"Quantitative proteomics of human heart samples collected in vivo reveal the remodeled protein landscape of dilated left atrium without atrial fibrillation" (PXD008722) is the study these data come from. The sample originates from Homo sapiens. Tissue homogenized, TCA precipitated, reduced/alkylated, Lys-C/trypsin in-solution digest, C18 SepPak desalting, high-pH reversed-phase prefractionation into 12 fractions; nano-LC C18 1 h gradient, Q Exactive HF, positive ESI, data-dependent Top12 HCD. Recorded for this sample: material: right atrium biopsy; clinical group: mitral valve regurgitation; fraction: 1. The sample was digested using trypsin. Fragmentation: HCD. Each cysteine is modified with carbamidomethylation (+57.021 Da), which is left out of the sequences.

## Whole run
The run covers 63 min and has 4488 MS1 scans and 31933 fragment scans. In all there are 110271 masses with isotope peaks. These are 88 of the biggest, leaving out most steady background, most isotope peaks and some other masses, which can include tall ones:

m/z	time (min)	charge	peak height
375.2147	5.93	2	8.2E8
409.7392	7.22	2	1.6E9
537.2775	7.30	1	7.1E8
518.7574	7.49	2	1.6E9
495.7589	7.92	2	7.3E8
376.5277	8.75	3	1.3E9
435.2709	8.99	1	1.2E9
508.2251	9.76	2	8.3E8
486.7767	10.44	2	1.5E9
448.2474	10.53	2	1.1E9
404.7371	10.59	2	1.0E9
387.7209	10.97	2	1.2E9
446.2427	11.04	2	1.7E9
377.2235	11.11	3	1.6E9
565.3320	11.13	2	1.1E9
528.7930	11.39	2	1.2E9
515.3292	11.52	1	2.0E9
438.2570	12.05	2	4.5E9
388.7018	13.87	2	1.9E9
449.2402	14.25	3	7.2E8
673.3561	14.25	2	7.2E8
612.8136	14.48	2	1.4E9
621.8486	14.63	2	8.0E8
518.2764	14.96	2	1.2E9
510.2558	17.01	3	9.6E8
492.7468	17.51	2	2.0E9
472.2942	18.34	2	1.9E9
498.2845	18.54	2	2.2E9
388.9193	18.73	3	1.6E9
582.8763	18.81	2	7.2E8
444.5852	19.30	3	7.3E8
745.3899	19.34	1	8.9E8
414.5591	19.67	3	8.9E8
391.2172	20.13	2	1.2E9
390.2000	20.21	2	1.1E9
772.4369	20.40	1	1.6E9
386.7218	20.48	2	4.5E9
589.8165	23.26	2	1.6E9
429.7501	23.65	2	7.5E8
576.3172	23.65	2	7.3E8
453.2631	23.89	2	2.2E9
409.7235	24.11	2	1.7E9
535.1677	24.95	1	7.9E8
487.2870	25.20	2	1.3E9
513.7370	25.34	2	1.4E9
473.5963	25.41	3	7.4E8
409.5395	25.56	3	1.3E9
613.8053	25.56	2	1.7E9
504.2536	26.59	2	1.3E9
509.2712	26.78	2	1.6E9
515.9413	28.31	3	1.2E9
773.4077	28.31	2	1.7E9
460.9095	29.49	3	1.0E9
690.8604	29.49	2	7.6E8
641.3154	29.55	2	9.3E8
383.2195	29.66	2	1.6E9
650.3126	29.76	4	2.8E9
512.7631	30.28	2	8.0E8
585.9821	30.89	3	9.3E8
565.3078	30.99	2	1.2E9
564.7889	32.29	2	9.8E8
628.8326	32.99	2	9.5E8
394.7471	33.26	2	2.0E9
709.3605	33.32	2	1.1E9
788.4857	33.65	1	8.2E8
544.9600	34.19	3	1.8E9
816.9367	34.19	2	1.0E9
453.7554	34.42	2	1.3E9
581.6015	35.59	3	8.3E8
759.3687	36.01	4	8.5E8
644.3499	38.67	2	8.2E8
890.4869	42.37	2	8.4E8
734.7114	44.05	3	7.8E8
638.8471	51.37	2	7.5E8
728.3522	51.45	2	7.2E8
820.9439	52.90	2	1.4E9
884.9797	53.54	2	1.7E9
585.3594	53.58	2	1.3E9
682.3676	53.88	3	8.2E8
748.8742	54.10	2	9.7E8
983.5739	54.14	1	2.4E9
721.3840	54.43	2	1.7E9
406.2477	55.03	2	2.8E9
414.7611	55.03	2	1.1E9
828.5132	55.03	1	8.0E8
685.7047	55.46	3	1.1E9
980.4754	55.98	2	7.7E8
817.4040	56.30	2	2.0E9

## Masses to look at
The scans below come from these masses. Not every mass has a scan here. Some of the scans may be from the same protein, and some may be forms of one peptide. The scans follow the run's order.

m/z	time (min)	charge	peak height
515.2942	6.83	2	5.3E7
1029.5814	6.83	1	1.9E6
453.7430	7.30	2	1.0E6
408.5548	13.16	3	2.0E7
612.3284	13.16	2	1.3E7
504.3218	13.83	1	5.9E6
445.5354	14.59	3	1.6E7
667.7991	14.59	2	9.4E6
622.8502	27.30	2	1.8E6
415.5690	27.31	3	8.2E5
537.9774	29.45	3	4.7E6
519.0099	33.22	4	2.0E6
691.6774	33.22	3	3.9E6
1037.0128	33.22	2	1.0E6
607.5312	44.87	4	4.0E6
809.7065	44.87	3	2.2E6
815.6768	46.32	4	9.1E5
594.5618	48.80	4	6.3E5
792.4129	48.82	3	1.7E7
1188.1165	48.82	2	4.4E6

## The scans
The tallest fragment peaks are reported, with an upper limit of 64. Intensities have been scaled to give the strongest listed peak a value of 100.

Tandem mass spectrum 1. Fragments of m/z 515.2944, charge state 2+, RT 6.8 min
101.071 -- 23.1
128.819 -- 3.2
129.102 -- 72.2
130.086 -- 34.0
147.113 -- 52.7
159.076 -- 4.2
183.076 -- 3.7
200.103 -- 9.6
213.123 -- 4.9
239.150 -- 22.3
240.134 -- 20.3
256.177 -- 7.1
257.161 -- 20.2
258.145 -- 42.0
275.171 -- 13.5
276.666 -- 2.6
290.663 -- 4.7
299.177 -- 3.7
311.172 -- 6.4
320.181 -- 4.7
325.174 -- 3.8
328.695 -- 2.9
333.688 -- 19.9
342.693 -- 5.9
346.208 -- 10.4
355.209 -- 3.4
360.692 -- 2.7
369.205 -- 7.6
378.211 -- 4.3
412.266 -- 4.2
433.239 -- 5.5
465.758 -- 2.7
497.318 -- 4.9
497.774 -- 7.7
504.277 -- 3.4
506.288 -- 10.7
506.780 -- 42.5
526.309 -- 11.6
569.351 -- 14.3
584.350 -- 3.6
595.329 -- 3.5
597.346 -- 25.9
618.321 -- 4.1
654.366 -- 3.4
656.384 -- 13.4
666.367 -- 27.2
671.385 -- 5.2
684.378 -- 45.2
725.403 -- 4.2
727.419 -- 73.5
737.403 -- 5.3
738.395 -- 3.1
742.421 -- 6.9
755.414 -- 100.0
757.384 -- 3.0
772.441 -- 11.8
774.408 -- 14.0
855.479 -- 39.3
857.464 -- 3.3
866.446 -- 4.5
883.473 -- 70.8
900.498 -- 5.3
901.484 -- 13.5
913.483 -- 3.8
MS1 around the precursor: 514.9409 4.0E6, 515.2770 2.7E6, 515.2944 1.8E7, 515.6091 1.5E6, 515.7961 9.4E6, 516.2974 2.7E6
Putative IDs:
  VRGVNASAQK (99%)
Protein: Spectrin beta chain, non-erythrocytic 1 (SPTBN1, Q01082)
Labelled peaks:
101.071 -- 23.1 = immonium Q
128.819 -- 3.2 = none
129.102 -- 72.2 = y1-H2O
130.086 -- 34.0 = y1-NH3
147.113 -- 52.7 = y1
159.076 -- 4.2 = internal AS
183.076 -- 3.7 = none
200.103 -- 9.6 = internal AQ
213.123 -- 4.9 = none
239.150 -- 22.3 = b2-NH3
240.134 -- 20.3 = none
256.177 -- 7.1 = b2
257.161 -- 20.2 = y2-H2O
258.145 -- 42.0 = y2-NH3
275.171 -- 13.5 = y2
276.666 -- 2.6 = none
290.663 -- 4.7 = b6-NH3²⁺
299.177 -- 3.7 = b6²⁺
311.172 -- 6.4 = none
320.181 -- 4.7 = none
325.174 -- 3.8 = none
328.695 -- 2.9 = none
333.688 -- 19.9 = b7-H2O²⁺
342.693 -- 5.9 = b7²⁺
346.208 -- 10.4 = y3
355.209 -- 3.4 = none
360.692 -- 2.7 = none
369.205 -- 7.6 = b8-H2O²⁺
378.211 -- 4.3 = b8²⁺
412.266 -- 4.2 = b4
433.239 -- 5.5 = y4
465.758 -- 2.7 = y9²⁺
497.318 -- 4.9 = none
497.774 -- 7.7 = none
504.277 -- 3.4 = y5
506.288 -- 10.7 = precursor-H2O²⁺
506.780 -- 42.5 = precursor-NH3²⁺
526.309 -- 11.6 = b5
569.351 -- 14.3 = a6
584.350 -- 3.6 = none
595.329 -- 3.5 = none
597.346 -- 25.9 = b6
618.321 -- 4.1 = y6
654.366 -- 3.4 = none
656.384 -- 13.4 = a7
666.367 -- 27.2 = b7-H2O
671.385 -- 5.2 = none
684.378 -- 45.2 = b7
725.403 -- 4.2 = none
727.419 -- 73.5 = a8
737.403 -- 5.3 = b8-H2O
738.395 -- 3.1 = b8-NH3
742.421 -- 6.9 = none
755.414 -- 100.0 = b8
757.384 -- 3.0 = y8-NH3
772.441 -- 11.8 = none
774.408 -- 14.0 = y8
855.479 -- 39.3 = a9
857.464 -- 3.3 = none
866.446 -- 4.5 = b9-NH3
883.473 -- 70.8 = b9
900.498 -- 5.3 = none
901.484 -- 13.5 = none
913.483 -- 3.8 = y9-NH3

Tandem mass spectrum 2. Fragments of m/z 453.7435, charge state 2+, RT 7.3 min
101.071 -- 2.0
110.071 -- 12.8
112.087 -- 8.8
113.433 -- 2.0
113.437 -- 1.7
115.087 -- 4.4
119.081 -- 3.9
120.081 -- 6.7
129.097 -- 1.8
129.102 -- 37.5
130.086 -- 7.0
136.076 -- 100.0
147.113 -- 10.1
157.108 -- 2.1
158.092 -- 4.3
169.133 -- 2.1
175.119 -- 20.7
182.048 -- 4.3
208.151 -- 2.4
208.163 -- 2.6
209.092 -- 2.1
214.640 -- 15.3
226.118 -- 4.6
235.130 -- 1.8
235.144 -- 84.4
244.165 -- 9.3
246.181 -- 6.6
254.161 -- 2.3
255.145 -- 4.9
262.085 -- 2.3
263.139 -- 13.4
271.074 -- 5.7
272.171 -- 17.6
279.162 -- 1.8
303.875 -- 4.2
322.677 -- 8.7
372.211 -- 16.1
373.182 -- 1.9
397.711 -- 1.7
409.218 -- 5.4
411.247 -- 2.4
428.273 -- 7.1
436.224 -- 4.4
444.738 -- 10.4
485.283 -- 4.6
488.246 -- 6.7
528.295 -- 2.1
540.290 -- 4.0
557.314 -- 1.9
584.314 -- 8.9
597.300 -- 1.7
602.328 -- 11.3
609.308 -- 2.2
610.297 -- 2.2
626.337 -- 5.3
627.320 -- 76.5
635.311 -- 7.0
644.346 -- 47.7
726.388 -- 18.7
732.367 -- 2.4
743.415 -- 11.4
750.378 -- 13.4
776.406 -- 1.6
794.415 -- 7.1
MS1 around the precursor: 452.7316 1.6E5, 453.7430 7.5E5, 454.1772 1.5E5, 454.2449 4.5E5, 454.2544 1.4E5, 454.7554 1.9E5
Putative IDs:
  YVSERPR (99%)
Protein: Brefeldin A-inhibited guanine nucleotide-exchange protein 2 (ARFGEF2, Q9Y6D5)
Labelled peaks:
101.071 -- 2.0 = none
110.071 -- 12.8 = none
112.087 -- 8.8 = immonium R-NH3
113.433 -- 2.0 = none
113.437 -- 1.7 = none
115.087 -- 4.4 = none
119.081 -- 3.9 = none
120.081 -- 6.7 = none
129.097 -- 1.8 = none
129.102 -- 37.5 = none
130.086 -- 7.0 = none
136.076 -- 100.0 = immonium Y
147.113 -- 10.1 = none
157.108 -- 2.1 = y1-H2O
158.092 -- 4.3 = y1-NH3
169.133 -- 2.1 = none
175.119 -- 20.7 = y1
182.048 -- 4.3 = none
208.151 -- 2.4 = none
208.163 -- 2.6 = none
209.092 -- 2.1 = none
214.640 -- 15.3 = none
226.118 -- 4.6 = none
235.130 -- 1.8 = none
235.144 -- 84.4 = a2
244.165 -- 9.3 = none
246.181 -- 6.6 = none
254.161 -- 2.3 = y2-H2O
255.145 -- 4.9 = y2-NH3
262.085 -- 2.3 = none
263.139 -- 13.4 = b2
271.074 -- 5.7 = none
272.171 -- 17.6 = y2
279.162 -- 1.8 = y4²⁺
303.875 -- 4.2 = none
322.677 -- 8.7 = y5²⁺
372.211 -- 16.1 = y6²⁺
373.182 -- 1.9 = internal SER
397.711 -- 1.7 = none
409.218 -- 5.4 = none
411.247 -- 2.4 = y3-NH3
428.273 -- 7.1 = y3
436.224 -- 4.4 = none
444.738 -- 10.4 = precursor-H2O²⁺
485.283 -- 4.6 = none
488.246 -- 6.7 = none
528.295 -- 2.1 = none
540.290 -- 4.0 = y4-NH3
557.314 -- 1.9 = y4
584.314 -- 8.9 = none
597.300 -- 1.7 = none
602.328 -- 11.3 = none
609.308 -- 2.2 = none
610.297 -- 2.2 = none
626.337 -- 5.3 = y5-H2O
627.320 -- 76.5 = y5-NH3
635.311 -- 7.0 = b5
644.346 -- 47.7 = y5
726.388 -- 18.7 = y6-NH3
732.367 -- 2.4 = b6
743.415 -- 11.4 = y6
750.378 -- 13.4 = none
776.406 -- 1.6 = none
794.415 -- 7.1 = none

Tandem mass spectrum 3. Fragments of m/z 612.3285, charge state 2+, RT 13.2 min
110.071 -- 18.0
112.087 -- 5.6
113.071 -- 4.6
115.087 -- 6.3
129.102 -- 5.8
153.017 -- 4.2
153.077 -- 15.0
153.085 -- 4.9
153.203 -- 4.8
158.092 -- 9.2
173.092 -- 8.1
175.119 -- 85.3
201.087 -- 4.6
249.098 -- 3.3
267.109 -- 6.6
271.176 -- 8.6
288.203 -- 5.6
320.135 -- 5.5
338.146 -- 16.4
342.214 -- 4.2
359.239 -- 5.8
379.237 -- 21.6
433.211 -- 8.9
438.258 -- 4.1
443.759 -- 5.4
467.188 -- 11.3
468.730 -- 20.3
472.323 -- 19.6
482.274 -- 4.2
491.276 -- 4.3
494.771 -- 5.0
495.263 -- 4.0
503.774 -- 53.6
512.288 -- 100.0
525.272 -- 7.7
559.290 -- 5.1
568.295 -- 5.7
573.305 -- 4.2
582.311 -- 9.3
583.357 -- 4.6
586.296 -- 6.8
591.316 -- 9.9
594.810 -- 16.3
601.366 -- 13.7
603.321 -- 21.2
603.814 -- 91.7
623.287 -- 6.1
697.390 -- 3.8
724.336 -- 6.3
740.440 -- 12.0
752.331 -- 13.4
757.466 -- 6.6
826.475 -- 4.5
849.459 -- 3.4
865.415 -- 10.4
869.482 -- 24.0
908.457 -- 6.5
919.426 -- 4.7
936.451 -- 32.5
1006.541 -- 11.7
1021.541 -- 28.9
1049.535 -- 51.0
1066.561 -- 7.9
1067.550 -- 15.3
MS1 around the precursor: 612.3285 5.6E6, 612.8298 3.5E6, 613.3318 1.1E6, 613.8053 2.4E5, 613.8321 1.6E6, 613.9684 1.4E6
Putative IDs:
  AEHERELALR (99%)
Protein: Spectrin beta chain, non-erythrocytic 1 (SPTBN1, Q01082) (or a close relative)
Labelled peaks:
110.071 -- 18.0 = immonium H
112.087 -- 5.6 = immonium R-NH3
113.071 -- 4.6 = none
115.087 -- 6.3 = none
129.102 -- 5.8 = none
153.017 -- 4.2 = none
153.077 -- 15.0 = none
153.085 -- 4.9 = none
153.203 -- 4.8 = none
158.092 -- 9.2 = y1-NH3
173.092 -- 8.1 = a2
175.119 -- 85.3 = y1
201.087 -- 4.6 = b2
249.098 -- 3.3 = internal EH-H2O
267.109 -- 6.6 = internal EH
271.176 -- 8.6 = y2-NH3
288.203 -- 5.6 = y2
320.135 -- 5.5 = b3-H2O
338.146 -- 16.4 = b3
342.214 -- 4.2 = y3-NH3
359.239 -- 5.8 = y3
379.237 -- 21.6 = y6²⁺
433.211 -- 8.9 = b7²⁺
438.258 -- 4.1 = none
443.759 -- 5.4 = y7²⁺
467.188 -- 11.3 = b4
468.730 -- 20.3 = b8²⁺
472.323 -- 19.6 = y4
482.274 -- 4.2 = none
491.276 -- 4.3 = none
494.771 -- 5.0 = none
495.263 -- 4.0 = none
503.774 -- 53.6 = y8-NH3²⁺
512.288 -- 100.0 = y8²⁺
525.272 -- 7.7 = b9²⁺
559.290 -- 5.1 = none
568.295 -- 5.7 = y9-NH3²⁺
573.305 -- 4.2 = none
582.311 -- 9.3 = none
583.357 -- 4.6 = y5-H2O
586.296 -- 6.8 = none
591.316 -- 9.9 = none
594.810 -- 16.3 = none
601.366 -- 13.7 = y5
603.321 -- 21.2 = precursor-H2O²⁺
603.814 -- 91.7 = precursor-NH3²⁺
623.287 -- 6.1 = b5
697.390 -- 3.8 = none
724.336 -- 6.3 = a6
740.440 -- 12.0 = y6-NH3
752.331 -- 13.4 = b6
757.466 -- 6.6 = y6
826.475 -- 4.5 = none
849.459 -- 3.4 = none
865.415 -- 10.4 = b7
869.482 -- 24.0 = y7-NH3
908.457 -- 6.5 = a8
919.426 -- 4.7 = b8-NH3
936.451 -- 32.5 = b8
1006.541 -- 11.7 = y8-NH3
1021.541 -- 28.9 = a9
1049.535 -- 51.0 = b9
1066.561 -- 7.9 = none
1067.550 -- 15.3 = none

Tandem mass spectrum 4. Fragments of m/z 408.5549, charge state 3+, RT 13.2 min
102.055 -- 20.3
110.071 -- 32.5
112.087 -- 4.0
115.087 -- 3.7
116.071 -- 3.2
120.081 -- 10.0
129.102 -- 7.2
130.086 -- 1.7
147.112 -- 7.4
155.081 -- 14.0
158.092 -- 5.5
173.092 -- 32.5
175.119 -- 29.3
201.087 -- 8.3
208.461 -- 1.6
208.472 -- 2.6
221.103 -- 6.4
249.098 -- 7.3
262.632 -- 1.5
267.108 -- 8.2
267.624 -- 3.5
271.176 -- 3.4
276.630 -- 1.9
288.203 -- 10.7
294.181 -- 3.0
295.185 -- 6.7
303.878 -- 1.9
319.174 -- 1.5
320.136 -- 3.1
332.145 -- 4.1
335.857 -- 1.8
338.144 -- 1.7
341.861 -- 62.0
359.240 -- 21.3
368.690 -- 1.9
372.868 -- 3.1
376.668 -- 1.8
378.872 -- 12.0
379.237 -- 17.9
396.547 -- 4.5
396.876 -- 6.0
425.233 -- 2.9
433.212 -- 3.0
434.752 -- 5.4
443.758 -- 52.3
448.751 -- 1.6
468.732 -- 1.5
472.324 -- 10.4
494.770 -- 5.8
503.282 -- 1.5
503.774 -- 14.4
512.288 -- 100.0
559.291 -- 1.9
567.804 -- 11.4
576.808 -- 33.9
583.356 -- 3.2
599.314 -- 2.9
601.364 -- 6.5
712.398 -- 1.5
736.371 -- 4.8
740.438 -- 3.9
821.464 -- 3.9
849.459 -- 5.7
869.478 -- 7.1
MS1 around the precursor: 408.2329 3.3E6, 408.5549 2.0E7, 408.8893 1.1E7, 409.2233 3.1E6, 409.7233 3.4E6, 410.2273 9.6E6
The same neutral mass as scan 3, at another charge and at about the same time. The peaks in common include scan 3's y1, y2, y3, y4, y5, y6²⁺, y7²⁺ and y8²⁺.
Putative IDs:
  AEHERELALR (99%)
Protein: Spectrin beta chain, non-erythrocytic 1 (SPTBN1, Q01082) (or a close relative)
Labelled peaks:
102.055 -- 20.3 = immonium E
110.071 -- 32.5 = immonium H
112.087 -- 4.0 = immonium R-NH3
115.087 -- 3.7 = none
116.071 -- 3.2 = none
120.081 -- 10.0 = none
129.102 -- 7.2 = none
130.086 -- 1.7 = none
147.112 -- 7.4 = none
155.081 -- 14.0 = none
158.092 -- 5.5 = y1-NH3
173.092 -- 32.5 = a2
175.119 -- 29.3 = y1
201.087 -- 8.3 = b2
208.461 -- 1.6 = none
208.472 -- 2.6 = none
221.103 -- 6.4 = none
249.098 -- 7.3 = internal EH-H2O
262.632 -- 1.5 = none
267.108 -- 8.2 = internal EH
267.624 -- 3.5 = none
271.176 -- 3.4 = y2-NH3
276.630 -- 1.9 = none
288.203 -- 10.7 = y2
294.181 -- 3.0 = none
295.185 -- 6.7 = none
303.878 -- 1.9 = none
319.174 -- 1.5 = none
320.136 -- 3.1 = b3-H2O
332.145 -- 4.1 = none
335.857 -- 1.8 = none
338.144 -- 1.7 = b3
341.861 -- 62.0 = y8³⁺
359.240 -- 21.3 = y3
368.690 -- 1.9 = none
372.868 -- 3.1 = none
376.668 -- 1.8 = b6²⁺
378.872 -- 12.0 = none
379.237 -- 17.9 = y6²⁺
396.547 -- 4.5 = none
396.876 -- 6.0 = none
425.233 -- 2.9 = none
433.212 -- 3.0 = b7²⁺
434.752 -- 5.4 = y7-H2O²⁺
443.758 -- 52.3 = y7²⁺
448.751 -- 1.6 = none
468.732 -- 1.5 = b8²⁺
472.324 -- 10.4 = y4
494.770 -- 5.8 = none
503.282 -- 1.5 = y8-H2O²⁺
503.774 -- 14.4 = y8-NH3²⁺
512.288 -- 100.0 = y8²⁺
559.291 -- 1.9 = none
567.804 -- 11.4 = y9-H2O²⁺
576.808 -- 33.9 = y9²⁺
583.356 -- 3.2 = y5-H2O
599.314 -- 2.9 = none
601.364 -- 6.5 = y5
712.398 -- 1.5 = none
736.371 -- 4.8 = none
740.438 -- 3.9 = y6-NH3
821.464 -- 3.9 = none
849.459 -- 5.7 = none
869.478 -- 7.1 = y7-NH3

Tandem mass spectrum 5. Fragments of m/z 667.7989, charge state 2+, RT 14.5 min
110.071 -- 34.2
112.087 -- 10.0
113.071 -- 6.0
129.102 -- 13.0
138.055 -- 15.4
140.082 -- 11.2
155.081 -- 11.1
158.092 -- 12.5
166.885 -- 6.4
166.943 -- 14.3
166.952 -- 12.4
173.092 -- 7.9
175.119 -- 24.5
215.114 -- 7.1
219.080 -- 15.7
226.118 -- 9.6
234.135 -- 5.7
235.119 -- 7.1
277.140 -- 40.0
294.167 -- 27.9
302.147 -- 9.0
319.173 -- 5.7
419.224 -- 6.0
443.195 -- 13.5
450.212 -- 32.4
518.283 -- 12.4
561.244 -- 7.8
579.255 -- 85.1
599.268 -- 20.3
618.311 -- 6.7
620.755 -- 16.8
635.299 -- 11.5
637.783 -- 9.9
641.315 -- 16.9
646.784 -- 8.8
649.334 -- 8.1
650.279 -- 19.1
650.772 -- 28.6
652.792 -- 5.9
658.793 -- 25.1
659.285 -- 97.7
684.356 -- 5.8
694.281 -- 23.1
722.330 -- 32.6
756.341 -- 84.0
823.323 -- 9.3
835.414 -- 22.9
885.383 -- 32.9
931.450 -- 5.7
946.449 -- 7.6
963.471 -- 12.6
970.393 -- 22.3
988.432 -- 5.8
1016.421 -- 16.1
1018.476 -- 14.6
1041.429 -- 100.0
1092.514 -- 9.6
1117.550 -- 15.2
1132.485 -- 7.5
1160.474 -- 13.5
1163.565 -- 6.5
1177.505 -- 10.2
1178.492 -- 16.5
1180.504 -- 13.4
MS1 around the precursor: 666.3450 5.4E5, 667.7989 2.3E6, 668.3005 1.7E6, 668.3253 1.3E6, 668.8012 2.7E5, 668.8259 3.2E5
Putative IDs:
  HRAFEDEMSGR (99%)
Protein: Spectrin beta chain, non-erythrocytic 1 (SPTBN1, Q01082)
Labelled peaks:
110.071 -- 34.2 = immonium H
112.087 -- 10.0 = immonium R-NH3
113.071 -- 6.0 = none
129.102 -- 13.0 = none
138.055 -- 15.4 = none
140.082 -- 11.2 = none
155.081 -- 11.1 = none
158.092 -- 12.5 = y1-NH3
166.885 -- 6.4 = none
166.943 -- 14.3 = none
166.952 -- 12.4 = none
173.092 -- 7.9 = none
175.119 -- 24.5 = y1
215.114 -- 7.1 = y2-NH3
219.080 -- 15.7 = internal MS
226.118 -- 9.6 = none
234.135 -- 5.7 = none
235.119 -- 7.1 = none
277.140 -- 40.0 = b2-NH3
294.167 -- 27.9 = b2
302.147 -- 9.0 = y3-NH3
319.173 -- 5.7 = y3
419.224 -- 6.0 = none
443.195 -- 13.5 = b7²⁺
450.212 -- 32.4 = y4
518.283 -- 12.4 = none
561.244 -- 7.8 = y5-H2O
579.255 -- 85.1 = y5
599.268 -- 20.3 = y10²⁺
618.311 -- 6.7 = none
620.755 -- 16.8 = none
635.299 -- 11.5 = none
637.783 -- 9.9 = none
641.315 -- 16.9 = b5
646.784 -- 8.8 = none
649.334 -- 8.1 = none
650.279 -- 19.1 = none
650.772 -- 28.6 = none
652.792 -- 5.9 = none
658.793 -- 25.1 = precursor-H2O²⁺
659.285 -- 97.7 = precursor-NH3²⁺
684.356 -- 5.8 = none
694.281 -- 23.1 = y6
722.330 -- 32.6 = none
756.341 -- 84.0 = b6
823.323 -- 9.3 = y7
835.414 -- 22.9 = none
885.383 -- 32.9 = b7
931.450 -- 5.7 = none
946.449 -- 7.6 = none
963.471 -- 12.6 = none
970.393 -- 22.3 = y8
988.432 -- 5.8 = a8
1016.421 -- 16.1 = b8
1018.476 -- 14.6 = none
1041.429 -- 100.0 = y9
1092.514 -- 9.6 = none
1117.550 -- 15.2 = none
1132.485 -- 7.5 = a10
1160.474 -- 13.5 = b10
1163.565 -- 6.5 = none
1177.505 -- 10.2 = none
1178.492 -- 16.5 = none
1180.504 -- 13.4 = y10-NH3

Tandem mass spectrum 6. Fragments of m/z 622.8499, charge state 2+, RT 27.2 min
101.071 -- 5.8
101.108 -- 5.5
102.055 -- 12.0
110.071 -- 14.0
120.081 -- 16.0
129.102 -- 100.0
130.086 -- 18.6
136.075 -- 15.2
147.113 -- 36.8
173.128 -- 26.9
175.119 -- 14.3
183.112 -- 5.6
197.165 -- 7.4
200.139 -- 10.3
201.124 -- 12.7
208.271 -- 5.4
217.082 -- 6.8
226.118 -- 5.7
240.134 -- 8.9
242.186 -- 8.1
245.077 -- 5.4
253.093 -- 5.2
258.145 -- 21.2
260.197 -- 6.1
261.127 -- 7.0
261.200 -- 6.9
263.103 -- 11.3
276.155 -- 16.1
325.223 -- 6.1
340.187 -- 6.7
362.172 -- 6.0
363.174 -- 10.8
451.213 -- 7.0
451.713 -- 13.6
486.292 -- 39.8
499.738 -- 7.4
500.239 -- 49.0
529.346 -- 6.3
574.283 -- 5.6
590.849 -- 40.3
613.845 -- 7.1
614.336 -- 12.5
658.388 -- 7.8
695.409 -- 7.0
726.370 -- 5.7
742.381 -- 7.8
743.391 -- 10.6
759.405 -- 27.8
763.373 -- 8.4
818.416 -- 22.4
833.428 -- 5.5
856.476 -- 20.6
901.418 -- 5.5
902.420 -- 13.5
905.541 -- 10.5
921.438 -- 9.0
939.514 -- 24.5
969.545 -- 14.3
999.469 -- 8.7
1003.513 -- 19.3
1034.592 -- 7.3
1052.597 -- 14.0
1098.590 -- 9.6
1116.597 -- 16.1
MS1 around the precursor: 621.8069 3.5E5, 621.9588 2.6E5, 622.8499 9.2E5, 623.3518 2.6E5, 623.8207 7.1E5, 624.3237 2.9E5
Putative IDs:
  KLM[Oxidation]LQEPLEK (99%)
Protein: Cytochrome c oxidase assembly protein COX19 (COX19, Q49B96)
Labelled peaks:
101.071 -- 5.8 = immonium Q
101.108 -- 5.5 = a1
102.055 -- 12.0 = immonium E
110.071 -- 14.0 = none
120.081 -- 16.0 = none
129.102 -- 100.0 = y1-H2O
130.086 -- 18.6 = y1-NH3
136.075 -- 15.2 = none
147.113 -- 36.8 = y1
173.128 -- 26.9 = none
175.119 -- 14.3 = none
183.112 -- 5.6 = none
197.165 -- 7.4 = none
200.139 -- 10.3 = none
201.124 -- 12.7 = none
208.271 -- 5.4 = none
217.082 -- 6.8 = none
226.118 -- 5.7 = none
240.134 -- 8.9 = none
242.186 -- 8.1 = b2
245.077 -- 5.4 = none
253.093 -- 5.2 = none
258.145 -- 21.2 = y2-H2O
260.197 -- 6.1 = none
261.127 -- 7.0 = none
261.200 -- 6.9 = none
263.103 -- 11.3 = none
276.155 -- 16.1 = y2
325.223 -- 6.1 = b3-CH4SO
340.187 -- 6.7 = internal EPL
362.172 -- 6.0 = none
363.174 -- 10.8 = none
451.213 -- 7.0 = none
451.713 -- 13.6 = none
486.292 -- 39.8 = y4
499.738 -- 7.4 = none
500.239 -- 49.0 = none
529.346 -- 6.3 = none
574.283 -- 5.6 = none
590.849 -- 40.3 = precursor-CH4SO²⁺
613.845 -- 7.1 = precursor-H2O²⁺
614.336 -- 12.5 = precursor-NH3²⁺
658.388 -- 7.8 = none
695.409 -- 7.0 = b6-CH4SO
726.370 -- 5.7 = y6-NH3
742.381 -- 7.8 = b6-NH3
743.391 -- 10.6 = y6
759.405 -- 27.8 = b6
763.373 -- 8.4 = none
818.416 -- 22.4 = none
833.428 -- 5.5 = none
856.476 -- 20.6 = none
901.418 -- 5.5 = none
902.420 -- 13.5 = none
905.541 -- 10.5 = b8-CH4SO
921.438 -- 9.0 = none
939.514 -- 24.5 = y8-CH4SO
969.545 -- 14.3 = b8
999.469 -- 8.7 = none
1003.513 -- 19.3 = y8
1034.592 -- 7.3 = b9-CH4SO
1052.597 -- 14.0 = y9-CH4SO
1098.590 -- 9.6 = b9
1116.597 -- 16.1 = y9

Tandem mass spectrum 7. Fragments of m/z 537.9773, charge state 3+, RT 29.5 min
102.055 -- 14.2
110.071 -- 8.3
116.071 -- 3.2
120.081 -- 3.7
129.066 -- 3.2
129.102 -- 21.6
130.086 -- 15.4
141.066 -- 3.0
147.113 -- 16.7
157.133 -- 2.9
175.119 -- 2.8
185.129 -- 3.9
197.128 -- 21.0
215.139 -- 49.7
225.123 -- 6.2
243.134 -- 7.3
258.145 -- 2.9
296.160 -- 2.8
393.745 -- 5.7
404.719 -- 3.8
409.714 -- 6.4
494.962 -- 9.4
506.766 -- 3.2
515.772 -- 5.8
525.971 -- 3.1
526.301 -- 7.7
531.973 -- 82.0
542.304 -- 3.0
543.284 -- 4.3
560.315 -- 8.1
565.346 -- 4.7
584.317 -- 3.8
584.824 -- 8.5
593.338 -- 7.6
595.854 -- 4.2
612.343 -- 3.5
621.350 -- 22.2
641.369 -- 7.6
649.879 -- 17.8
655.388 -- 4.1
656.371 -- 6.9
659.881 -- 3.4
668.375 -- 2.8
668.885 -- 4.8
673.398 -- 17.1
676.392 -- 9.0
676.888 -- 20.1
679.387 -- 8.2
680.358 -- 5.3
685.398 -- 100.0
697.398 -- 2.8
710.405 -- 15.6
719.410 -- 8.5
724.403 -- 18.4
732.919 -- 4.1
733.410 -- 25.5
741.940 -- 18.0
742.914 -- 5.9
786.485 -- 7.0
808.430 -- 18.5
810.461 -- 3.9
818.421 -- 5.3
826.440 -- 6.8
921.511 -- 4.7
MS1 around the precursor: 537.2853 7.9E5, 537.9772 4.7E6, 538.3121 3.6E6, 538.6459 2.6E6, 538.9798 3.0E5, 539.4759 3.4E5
Putative IDs:
  ELALRNELIRQEK (99%)
Protein: Spectrin beta chain, non-erythrocytic 1 (SPTBN1, Q01082) (or a close relative)
Labelled peaks:
102.055 -- 14.2 = a1
110.071 -- 8.3 = none
116.071 -- 3.2 = none
120.081 -- 3.7 = none
129.066 -- 3.2 = none
129.102 -- 21.6 = y1-H2O
130.086 -- 15.4 = y1-NH3
141.066 -- 3.0 = none
147.113 -- 16.7 = y1
157.133 -- 2.9 = internal LA-CO
175.119 -- 2.8 = none
185.129 -- 3.9 = internal LA
197.128 -- 21.0 = none
215.139 -- 49.7 = a2
225.123 -- 6.2 = b2-H2O
243.134 -- 7.3 = b2
258.145 -- 2.9 = y2-H2O
296.160 -- 2.8 = b3-H2O
393.745 -- 5.7 = y6²⁺
404.719 -- 3.8 = b7-H2O²⁺
409.714 -- 6.4 = none
494.962 -- 9.4 = y12³⁺
506.766 -- 3.2 = none
515.772 -- 5.8 = none
525.971 -- 3.1 = none
526.301 -- 7.7 = none
531.973 -- 82.0 = precursor-H2O³⁺
542.304 -- 3.0 = y4-H2O
543.284 -- 4.3 = y4-NH3
560.315 -- 8.1 = y4
565.346 -- 4.7 = b5-H2O
584.317 -- 3.8 = none
584.824 -- 8.5 = y9-NH3²⁺
593.338 -- 7.6 = y9²⁺
595.854 -- 4.2 = b10-H2O²⁺
612.343 -- 3.5 = none
621.350 -- 22.2 = none
641.369 -- 7.6 = y10-NH3²⁺
649.879 -- 17.8 = y10²⁺
655.388 -- 4.1 = y5-H2O
656.371 -- 6.9 = y5-NH3
659.881 -- 3.4 = b11-H2O²⁺
668.375 -- 2.8 = none
668.885 -- 4.8 = b11²⁺
673.398 -- 17.1 = y5
676.392 -- 9.0 = y11-H2O²⁺
676.888 -- 20.1 = y11-NH3²⁺
679.387 -- 8.2 = b6-H2O
680.358 -- 5.3 = none
685.398 -- 100.0 = y11²⁺
697.398 -- 2.8 = b6
710.405 -- 15.6 = none
719.410 -- 8.5 = none
724.403 -- 18.4 = b12-H2O²⁺
732.919 -- 4.1 = none
733.410 -- 25.5 = b12²⁺
741.940 -- 18.0 = y12²⁺
742.914 -- 5.9 = none
786.485 -- 7.0 = y6
808.430 -- 18.5 = b7-H2O
810.461 -- 3.9 = none
818.421 -- 5.3 = none
826.440 -- 6.8 = b7
921.511 -- 4.7 = b8-H2O

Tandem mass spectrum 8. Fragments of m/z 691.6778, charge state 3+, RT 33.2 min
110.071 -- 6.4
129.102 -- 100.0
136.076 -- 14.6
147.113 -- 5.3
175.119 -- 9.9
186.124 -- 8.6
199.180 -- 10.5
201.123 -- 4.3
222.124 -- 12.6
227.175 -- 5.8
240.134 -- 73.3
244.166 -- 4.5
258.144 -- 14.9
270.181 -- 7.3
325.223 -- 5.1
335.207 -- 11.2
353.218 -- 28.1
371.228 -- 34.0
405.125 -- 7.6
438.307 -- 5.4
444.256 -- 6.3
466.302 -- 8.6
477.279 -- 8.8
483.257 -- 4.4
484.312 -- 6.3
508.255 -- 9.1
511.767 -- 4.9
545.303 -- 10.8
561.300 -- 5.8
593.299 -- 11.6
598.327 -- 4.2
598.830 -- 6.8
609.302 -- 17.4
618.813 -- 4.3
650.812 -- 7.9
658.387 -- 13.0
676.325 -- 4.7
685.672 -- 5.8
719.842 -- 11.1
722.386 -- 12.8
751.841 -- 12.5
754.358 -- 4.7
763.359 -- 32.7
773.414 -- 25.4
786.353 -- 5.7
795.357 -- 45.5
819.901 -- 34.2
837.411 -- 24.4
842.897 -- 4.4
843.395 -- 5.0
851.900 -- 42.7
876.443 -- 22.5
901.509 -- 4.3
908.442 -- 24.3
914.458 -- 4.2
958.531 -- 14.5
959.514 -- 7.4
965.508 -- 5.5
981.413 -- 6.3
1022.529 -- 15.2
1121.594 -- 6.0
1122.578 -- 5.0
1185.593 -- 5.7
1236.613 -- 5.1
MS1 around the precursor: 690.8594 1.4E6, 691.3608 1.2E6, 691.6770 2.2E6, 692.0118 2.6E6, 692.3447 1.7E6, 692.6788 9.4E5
Putative IDs:
  EKILSSDDYGKDLTSVM[Oxidation]R (99%)
Protein: Spectrin beta chain, non-erythrocytic 1 (SPTBN1, Q01082)
Labelled peaks:
110.071 -- 6.4 = none
129.102 -- 100.0 = none
136.076 -- 14.6 = immonium Y
147.113 -- 5.3 = none
175.119 -- 9.9 = y1
186.124 -- 8.6 = internal GK
199.180 -- 10.5 = internal IL-CO
201.123 -- 4.3 = internal LS
222.124 -- 12.6 = none
227.175 -- 5.8 = internal IL
240.134 -- 73.3 = b2-H2O
244.166 -- 4.5 = none
258.144 -- 14.9 = b2
270.181 -- 7.3 = none
325.223 -- 5.1 = none
335.207 -- 11.2 = none
353.218 -- 28.1 = b3-H2O
371.228 -- 34.0 = b3
405.125 -- 7.6 = internal SSDD
438.307 -- 5.4 = none
444.256 -- 6.3 = y4-CH4SO
466.302 -- 8.6 = b4-H2O
477.279 -- 8.8 = none
483.257 -- 4.4 = y8²⁺
484.312 -- 6.3 = b4
508.255 -- 9.1 = y4
511.767 -- 4.9 = y9²⁺
545.303 -- 10.8 = y5-CH4SO
561.300 -- 5.8 = y10-CH4SO²⁺
593.299 -- 11.6 = y10²⁺
598.327 -- 4.2 = none
598.830 -- 6.8 = none
609.302 -- 17.4 = y5
618.813 -- 4.3 = b11²⁺
650.812 -- 7.9 = y11²⁺
658.387 -- 13.0 = y6-CH4SO
676.325 -- 4.7 = b12²⁺
685.672 -- 5.8 = precursor-H2O³⁺
719.842 -- 11.1 = y13-CH4SO²⁺
722.386 -- 12.8 = y6
751.841 -- 12.5 = y13²⁺
754.358 -- 4.7 = none
763.359 -- 32.7 = y14-CH4SO²⁺
773.414 -- 25.4 = y7-CH4SO
786.353 -- 5.7 = y14-H2O²⁺
795.357 -- 45.5 = y14²⁺
819.901 -- 34.2 = y15-CH4SO²⁺
837.411 -- 24.4 = y7
842.897 -- 4.4 = y15-H2O²⁺
843.395 -- 5.0 = y15-NH3²⁺
851.900 -- 42.7 = y15²⁺
876.443 -- 22.5 = b16²⁺
901.509 -- 4.3 = y8-CH4SO
908.442 -- 24.3 = y16²⁺
914.458 -- 4.2 = none
958.531 -- 14.5 = y9-CH4SO
959.514 -- 7.4 = none
965.508 -- 5.5 = y8
981.413 -- 6.3 = none
1022.529 -- 15.2 = y9
1121.594 -- 6.0 = y10-CH4SO
1122.578 -- 5.0 = none
1185.593 -- 5.7 = y10
1236.613 -- 5.1 = b11

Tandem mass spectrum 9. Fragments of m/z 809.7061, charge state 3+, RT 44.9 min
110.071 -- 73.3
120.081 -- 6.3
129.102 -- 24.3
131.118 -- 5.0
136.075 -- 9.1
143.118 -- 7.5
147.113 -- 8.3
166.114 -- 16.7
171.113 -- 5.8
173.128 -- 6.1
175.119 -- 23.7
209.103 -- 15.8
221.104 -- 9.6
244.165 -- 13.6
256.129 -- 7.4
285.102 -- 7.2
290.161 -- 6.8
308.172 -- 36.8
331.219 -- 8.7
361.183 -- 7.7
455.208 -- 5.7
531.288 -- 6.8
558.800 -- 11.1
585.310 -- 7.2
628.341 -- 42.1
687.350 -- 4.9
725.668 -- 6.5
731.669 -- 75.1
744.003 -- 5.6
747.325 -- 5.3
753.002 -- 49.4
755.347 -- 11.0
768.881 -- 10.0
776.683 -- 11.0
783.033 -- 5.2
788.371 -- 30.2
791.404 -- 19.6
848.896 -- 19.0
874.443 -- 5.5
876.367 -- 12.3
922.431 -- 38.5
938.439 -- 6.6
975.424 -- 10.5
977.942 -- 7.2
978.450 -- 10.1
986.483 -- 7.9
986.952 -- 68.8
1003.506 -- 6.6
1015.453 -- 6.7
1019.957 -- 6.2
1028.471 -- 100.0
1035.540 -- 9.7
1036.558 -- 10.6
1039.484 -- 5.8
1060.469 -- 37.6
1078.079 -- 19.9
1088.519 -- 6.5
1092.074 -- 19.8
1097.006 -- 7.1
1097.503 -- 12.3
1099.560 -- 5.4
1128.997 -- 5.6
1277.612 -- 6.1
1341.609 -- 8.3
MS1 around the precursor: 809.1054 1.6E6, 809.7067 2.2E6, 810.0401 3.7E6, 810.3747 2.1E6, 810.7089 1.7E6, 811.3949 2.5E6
Putative IDs:
  VAHM[Oxidation]EFCYQELCQLAAERR (99%)
Protein: Spectrin beta chain, non-erythrocytic 1 (SPTBN1, Q01082)
Labelled peaks:
110.071 -- 73.3 = immonium H
120.081 -- 6.3 = immonium F
129.102 -- 24.3 = none
131.118 -- 5.0 = none
136.075 -- 9.1 = immonium Y
143.118 -- 7.5 = a2
147.113 -- 8.3 = none
166.114 -- 16.7 = y2²⁺
171.113 -- 5.8 = b2
173.128 -- 6.1 = none
175.119 -- 23.7 = y1
209.103 -- 15.8 = internal AH
221.104 -- 9.6 = none
244.165 -- 13.6 = none
256.129 -- 7.4 = none
285.102 -- 7.2 = internal HM[Oxidation]
290.161 -- 6.8 = b3-H2O
308.172 -- 36.8 = b3
331.219 -- 8.7 = y2
361.183 -- 7.7 = none
455.208 -- 5.7 = b4
531.288 -- 6.8 = none
558.800 -- 11.1 = y9²⁺
585.310 -- 7.2 = y5-NH3
628.341 -- 42.1 = none
687.350 -- 4.9 = y11²⁺
725.668 -- 6.5 = none
731.669 -- 75.1 = none
744.003 -- 5.6 = none
747.325 -- 5.3 = none
753.002 -- 49.4 = y17³⁺
755.347 -- 11.0 = none
768.881 -- 10.0 = y12²⁺
776.683 -- 11.0 = y18³⁺
783.033 -- 5.2 = none
788.371 -- 30.2 = precursor-CH4SO³⁺
791.404 -- 19.6 = none
848.896 -- 19.0 = y13²⁺
874.443 -- 5.5 = none
876.367 -- 12.3 = none
922.431 -- 38.5 = y14²⁺
938.439 -- 6.6 = none
975.424 -- 10.5 = b16-H2O²⁺
977.942 -- 7.2 = y15-H2O²⁺
978.450 -- 10.1 = y15-H2O²⁺ M+1
986.483 -- 7.9 = y8-NH3
986.952 -- 68.8 = y15²⁺
1003.506 -- 6.6 = y8
1015.453 -- 6.7 = none
1019.957 -- 6.2 = none
1028.471 -- 100.0 = y16-CH4SO²⁺
1035.540 -- 9.7 = none
1036.558 -- 10.6 = none
1039.484 -- 5.8 = none
1060.469 -- 37.6 = y16²⁺
1078.079 -- 19.9 = none
1088.519 -- 6.5 = none
1092.074 -- 19.8 = none
1097.006 -- 7.1 = y17-CH4SO²⁺
1097.503 -- 12.3 = y17-CH4SO²⁺ M+1
1099.560 -- 5.4 = y9-NH3
1128.997 -- 5.6 = y17²⁺
1277.612 -- 6.1 = none
1341.609 -- 8.3 = none

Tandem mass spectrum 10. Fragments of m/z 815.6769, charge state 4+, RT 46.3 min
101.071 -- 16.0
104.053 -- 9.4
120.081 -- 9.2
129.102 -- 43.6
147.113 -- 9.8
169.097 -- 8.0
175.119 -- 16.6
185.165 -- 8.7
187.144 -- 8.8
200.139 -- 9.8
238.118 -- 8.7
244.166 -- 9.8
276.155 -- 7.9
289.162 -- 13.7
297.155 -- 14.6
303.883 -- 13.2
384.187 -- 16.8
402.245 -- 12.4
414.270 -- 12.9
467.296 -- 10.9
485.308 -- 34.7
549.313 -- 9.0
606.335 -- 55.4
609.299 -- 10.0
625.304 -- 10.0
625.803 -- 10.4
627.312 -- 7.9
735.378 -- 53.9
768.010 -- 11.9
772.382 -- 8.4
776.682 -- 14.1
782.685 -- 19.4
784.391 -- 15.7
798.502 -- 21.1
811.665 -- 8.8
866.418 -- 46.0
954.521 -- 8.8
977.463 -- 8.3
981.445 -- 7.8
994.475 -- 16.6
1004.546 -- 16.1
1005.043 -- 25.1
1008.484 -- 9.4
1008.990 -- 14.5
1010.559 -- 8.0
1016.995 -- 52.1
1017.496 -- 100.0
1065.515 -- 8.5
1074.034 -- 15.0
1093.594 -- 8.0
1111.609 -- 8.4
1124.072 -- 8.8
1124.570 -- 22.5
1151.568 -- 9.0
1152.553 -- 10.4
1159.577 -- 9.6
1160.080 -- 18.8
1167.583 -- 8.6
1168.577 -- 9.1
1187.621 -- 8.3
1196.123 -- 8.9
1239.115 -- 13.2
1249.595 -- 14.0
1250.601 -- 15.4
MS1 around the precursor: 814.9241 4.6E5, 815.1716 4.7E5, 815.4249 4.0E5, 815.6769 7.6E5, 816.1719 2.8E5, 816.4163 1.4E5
Putative IDs:
  AKTALPAQSAATLPARTQETPSAQMEGFLNR as its M+3 isotope (98%)
Protein: Spectrin beta chain, non-erythrocytic 1 (SPTBN1, Q01082)
Labelled peaks:
101.071 -- 16.0 = immonium Q
104.053 -- 9.4 = immonium M
120.081 -- 9.2 = immonium F
129.102 -- 43.6 = none
147.113 -- 9.8 = none
169.097 -- 8.0 = internal PA
175.119 -- 16.6 = y1
185.165 -- 8.7 = none
187.144 -- 8.8 = none
200.139 -- 9.8 = b2
238.118 -- 8.7 = none
244.166 -- 9.8 = none
276.155 -- 7.9 = none
289.162 -- 13.7 = y2
297.155 -- 14.6 = internal PAQ
303.883 -- 13.2 = none
384.187 -- 16.8 = internal PAQS
402.245 -- 12.4 = y3
414.270 -- 12.9 = internal KTAL
467.296 -- 10.9 = b5-H2O
485.308 -- 34.7 = b5
549.313 -- 9.0 = y4
606.335 -- 55.4 = y5
609.299 -- 10.0 = none
625.304 -- 10.0 = y11²⁺
625.803 -- 10.4 = y11²⁺ M+1
627.312 -- 7.9 = none
735.378 -- 53.9 = y6
768.010 -- 11.9 = none
772.382 -- 8.4 = none
776.682 -- 14.1 = none
782.685 -- 19.4 = none
784.391 -- 15.7 = none
798.502 -- 21.1 = none
811.665 -- 8.8 = none
866.418 -- 46.0 = y7
954.521 -- 8.8 = none
977.463 -- 8.3 = none
981.445 -- 7.8 = none
994.475 -- 16.6 = y8
1004.546 -- 16.1 = b20²⁺
1005.043 -- 25.1 = b20²⁺ M+1
1008.484 -- 9.4 = y18-NH3²⁺
1008.990 -- 14.5 = y18-NH3²⁺ M+1
1010.559 -- 8.0 = b11
1016.995 -- 52.1 = y18²⁺
1017.496 -- 100.0 = y18²⁺ M+1
1065.515 -- 8.5 = y9
1074.034 -- 15.0 = none
1093.594 -- 8.0 = b12-H2O
1111.609 -- 8.4 = b12
1124.072 -- 8.8 = y20²⁺
1124.570 -- 22.5 = y20²⁺ M+1
1151.568 -- 9.0 = none
1152.553 -- 10.4 = y10
1159.577 -- 9.6 = y21²⁺
1160.080 -- 18.8 = y21²⁺ M+1
1167.583 -- 8.6 = none
1168.577 -- 9.1 = none
1187.621 -- 8.3 = b24-NH3²⁺
1196.123 -- 8.9 = b24²⁺
1239.115 -- 13.2 = none
1249.595 -- 14.0 = y11
1250.601 -- 15.4 = y11 M+1

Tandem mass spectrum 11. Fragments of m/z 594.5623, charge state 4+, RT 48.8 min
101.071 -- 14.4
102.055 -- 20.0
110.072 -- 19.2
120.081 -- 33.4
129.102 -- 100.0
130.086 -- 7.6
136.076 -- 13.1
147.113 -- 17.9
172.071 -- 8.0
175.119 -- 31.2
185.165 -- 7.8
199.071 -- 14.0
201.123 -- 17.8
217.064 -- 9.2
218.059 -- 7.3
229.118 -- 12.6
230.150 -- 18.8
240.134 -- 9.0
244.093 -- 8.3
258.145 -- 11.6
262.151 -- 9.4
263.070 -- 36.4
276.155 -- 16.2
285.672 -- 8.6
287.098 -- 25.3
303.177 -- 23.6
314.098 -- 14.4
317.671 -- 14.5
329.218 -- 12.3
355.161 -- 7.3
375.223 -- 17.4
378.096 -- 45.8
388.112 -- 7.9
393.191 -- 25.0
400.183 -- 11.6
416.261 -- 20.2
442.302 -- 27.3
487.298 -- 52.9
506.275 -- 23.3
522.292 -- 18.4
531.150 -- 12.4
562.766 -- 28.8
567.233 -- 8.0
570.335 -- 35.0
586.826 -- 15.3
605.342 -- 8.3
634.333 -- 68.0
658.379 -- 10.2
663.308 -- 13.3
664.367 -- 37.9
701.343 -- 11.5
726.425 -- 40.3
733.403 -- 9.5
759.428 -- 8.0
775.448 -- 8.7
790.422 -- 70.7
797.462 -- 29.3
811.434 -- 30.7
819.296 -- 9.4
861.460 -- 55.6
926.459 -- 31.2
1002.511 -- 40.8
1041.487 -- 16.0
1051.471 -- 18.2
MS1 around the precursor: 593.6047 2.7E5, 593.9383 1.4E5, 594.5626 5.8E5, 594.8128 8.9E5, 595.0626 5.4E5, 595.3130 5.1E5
Putative IDs:
  TKVIESTQDLGNDLAGVM[Oxidation]ALQR (99%)
Protein: Spectrin beta chain, non-erythrocytic 1 (SPTBN1, Q01082)
Labelled peaks:
101.071 -- 14.4 = immonium Q
102.055 -- 20.0 = immonium E
110.072 -- 19.2 = none
120.081 -- 33.4 = none
129.102 -- 100.0 = none
130.086 -- 7.6 = none
136.076 -- 13.1 = none
147.113 -- 17.9 = none
172.071 -- 8.0 = none
175.119 -- 31.2 = y1
185.165 -- 7.8 = none
199.071 -- 14.0 = none
201.123 -- 17.8 = none
217.064 -- 9.2 = none
218.059 -- 7.3 = none
229.118 -- 12.6 = none
230.150 -- 18.8 = b2
240.134 -- 9.0 = none
244.093 -- 8.3 = none
258.145 -- 11.6 = none
262.151 -- 9.4 = none
263.070 -- 36.4 = none
276.155 -- 16.2 = none
285.672 -- 8.6 = y5-CH4SO²⁺
287.098 -- 25.3 = internal GND
303.177 -- 23.6 = y2
314.098 -- 14.4 = none
317.671 -- 14.5 = y5²⁺
329.218 -- 12.3 = b3
355.161 -- 7.3 = none
375.223 -- 17.4 = none
378.096 -- 45.8 = none
388.112 -- 7.9 = none
393.191 -- 25.0 = none
400.183 -- 11.6 = internal DLGN
416.261 -- 20.2 = y3
442.302 -- 27.3 = b4
487.298 -- 52.9 = y4
506.275 -- 23.3 = none
522.292 -- 18.4 = none
531.150 -- 12.4 = none
562.766 -- 28.8 = none
567.233 -- 8.0 = none
570.335 -- 35.0 = y5-CH4SO
586.826 -- 15.3 = none
605.342 -- 8.3 = none
634.333 -- 68.0 = y5
658.379 -- 10.2 = b6
663.308 -- 13.3 = none
664.367 -- 37.9 = none
701.343 -- 11.5 = b13²⁺
726.425 -- 40.3 = y7-CH4SO
733.403 -- 9.5 = y6
759.428 -- 8.0 = b7
775.448 -- 8.7 = none
790.422 -- 70.7 = y7
797.462 -- 29.3 = y8-CH4SO
811.434 -- 30.7 = none
819.296 -- 9.4 = none
861.460 -- 55.6 = y8
926.459 -- 31.2 = none
1002.511 -- 40.8 = b9
1041.487 -- 16.0 = none
1051.471 -- 18.2 = none

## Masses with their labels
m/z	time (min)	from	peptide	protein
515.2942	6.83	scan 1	VRGVNASAQK	SPTBN1
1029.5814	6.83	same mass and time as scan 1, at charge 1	VRGVNASAQK	SPTBN1
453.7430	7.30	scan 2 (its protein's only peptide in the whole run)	YVSERPR	ARFGEF2 (rests on one peptide)
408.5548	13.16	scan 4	AEHERELALR	SPTBN1 (or a close relative)
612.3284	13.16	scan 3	AEHERELALR	SPTBN1 (or a close relative)
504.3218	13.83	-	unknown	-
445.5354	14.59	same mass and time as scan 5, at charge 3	HRAFEDEMSGR	SPTBN1
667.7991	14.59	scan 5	HRAFEDEMSGR	SPTBN1
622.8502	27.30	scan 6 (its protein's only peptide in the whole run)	KLM[Oxidation]LQEPLEK	COX19 (rests on one peptide)
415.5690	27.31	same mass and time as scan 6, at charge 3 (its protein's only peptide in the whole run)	KLM[Oxidation]LQEPLEK	COX19 (rests on one peptide)
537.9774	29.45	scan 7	ELALRNELIRQEK	SPTBN1 (or a close relative)
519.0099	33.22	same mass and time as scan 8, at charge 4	EKILSSDDYGKDLTSVM[Oxidation]R	SPTBN1
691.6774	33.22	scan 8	EKILSSDDYGKDLTSVM[Oxidation]R	SPTBN1
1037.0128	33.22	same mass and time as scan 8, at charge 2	EKILSSDDYGKDLTSVM[Oxidation]R	SPTBN1
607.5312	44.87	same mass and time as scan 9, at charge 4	VAHM[Oxidation]EFCYQELCQLAAERR	SPTBN1
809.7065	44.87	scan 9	VAHM[Oxidation]EFCYQELCQLAAERR	SPTBN1
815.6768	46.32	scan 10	AKTALPAQSAATLPARTQETPSAQMEGFLNR as its M+3 isotope	SPTBN1
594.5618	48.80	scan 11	TKVIESTQDLGNDLAGVM[Oxidation]ALQR	SPTBN1
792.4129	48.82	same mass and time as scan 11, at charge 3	TKVIESTQDLGNDLAGVM[Oxidation]ALQR	SPTBN1
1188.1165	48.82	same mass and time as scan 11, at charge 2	TKVIESTQDLGNDLAGVM[Oxidation]ALQR	SPTBN1

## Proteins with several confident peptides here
- Scans 1, 3, 4, 5, 7, 8, 9, 10 and 11: 8 peptides of Spectrin beta chain, non-erythrocytic 1 (SPTBN1, Q01082). These scans cover residues 402-419, 584-593, 613-631, 658-675, 680-690, 975-996 and 2176-2206 of its 2364 residues. 2 of the peptides could also come from a close relative.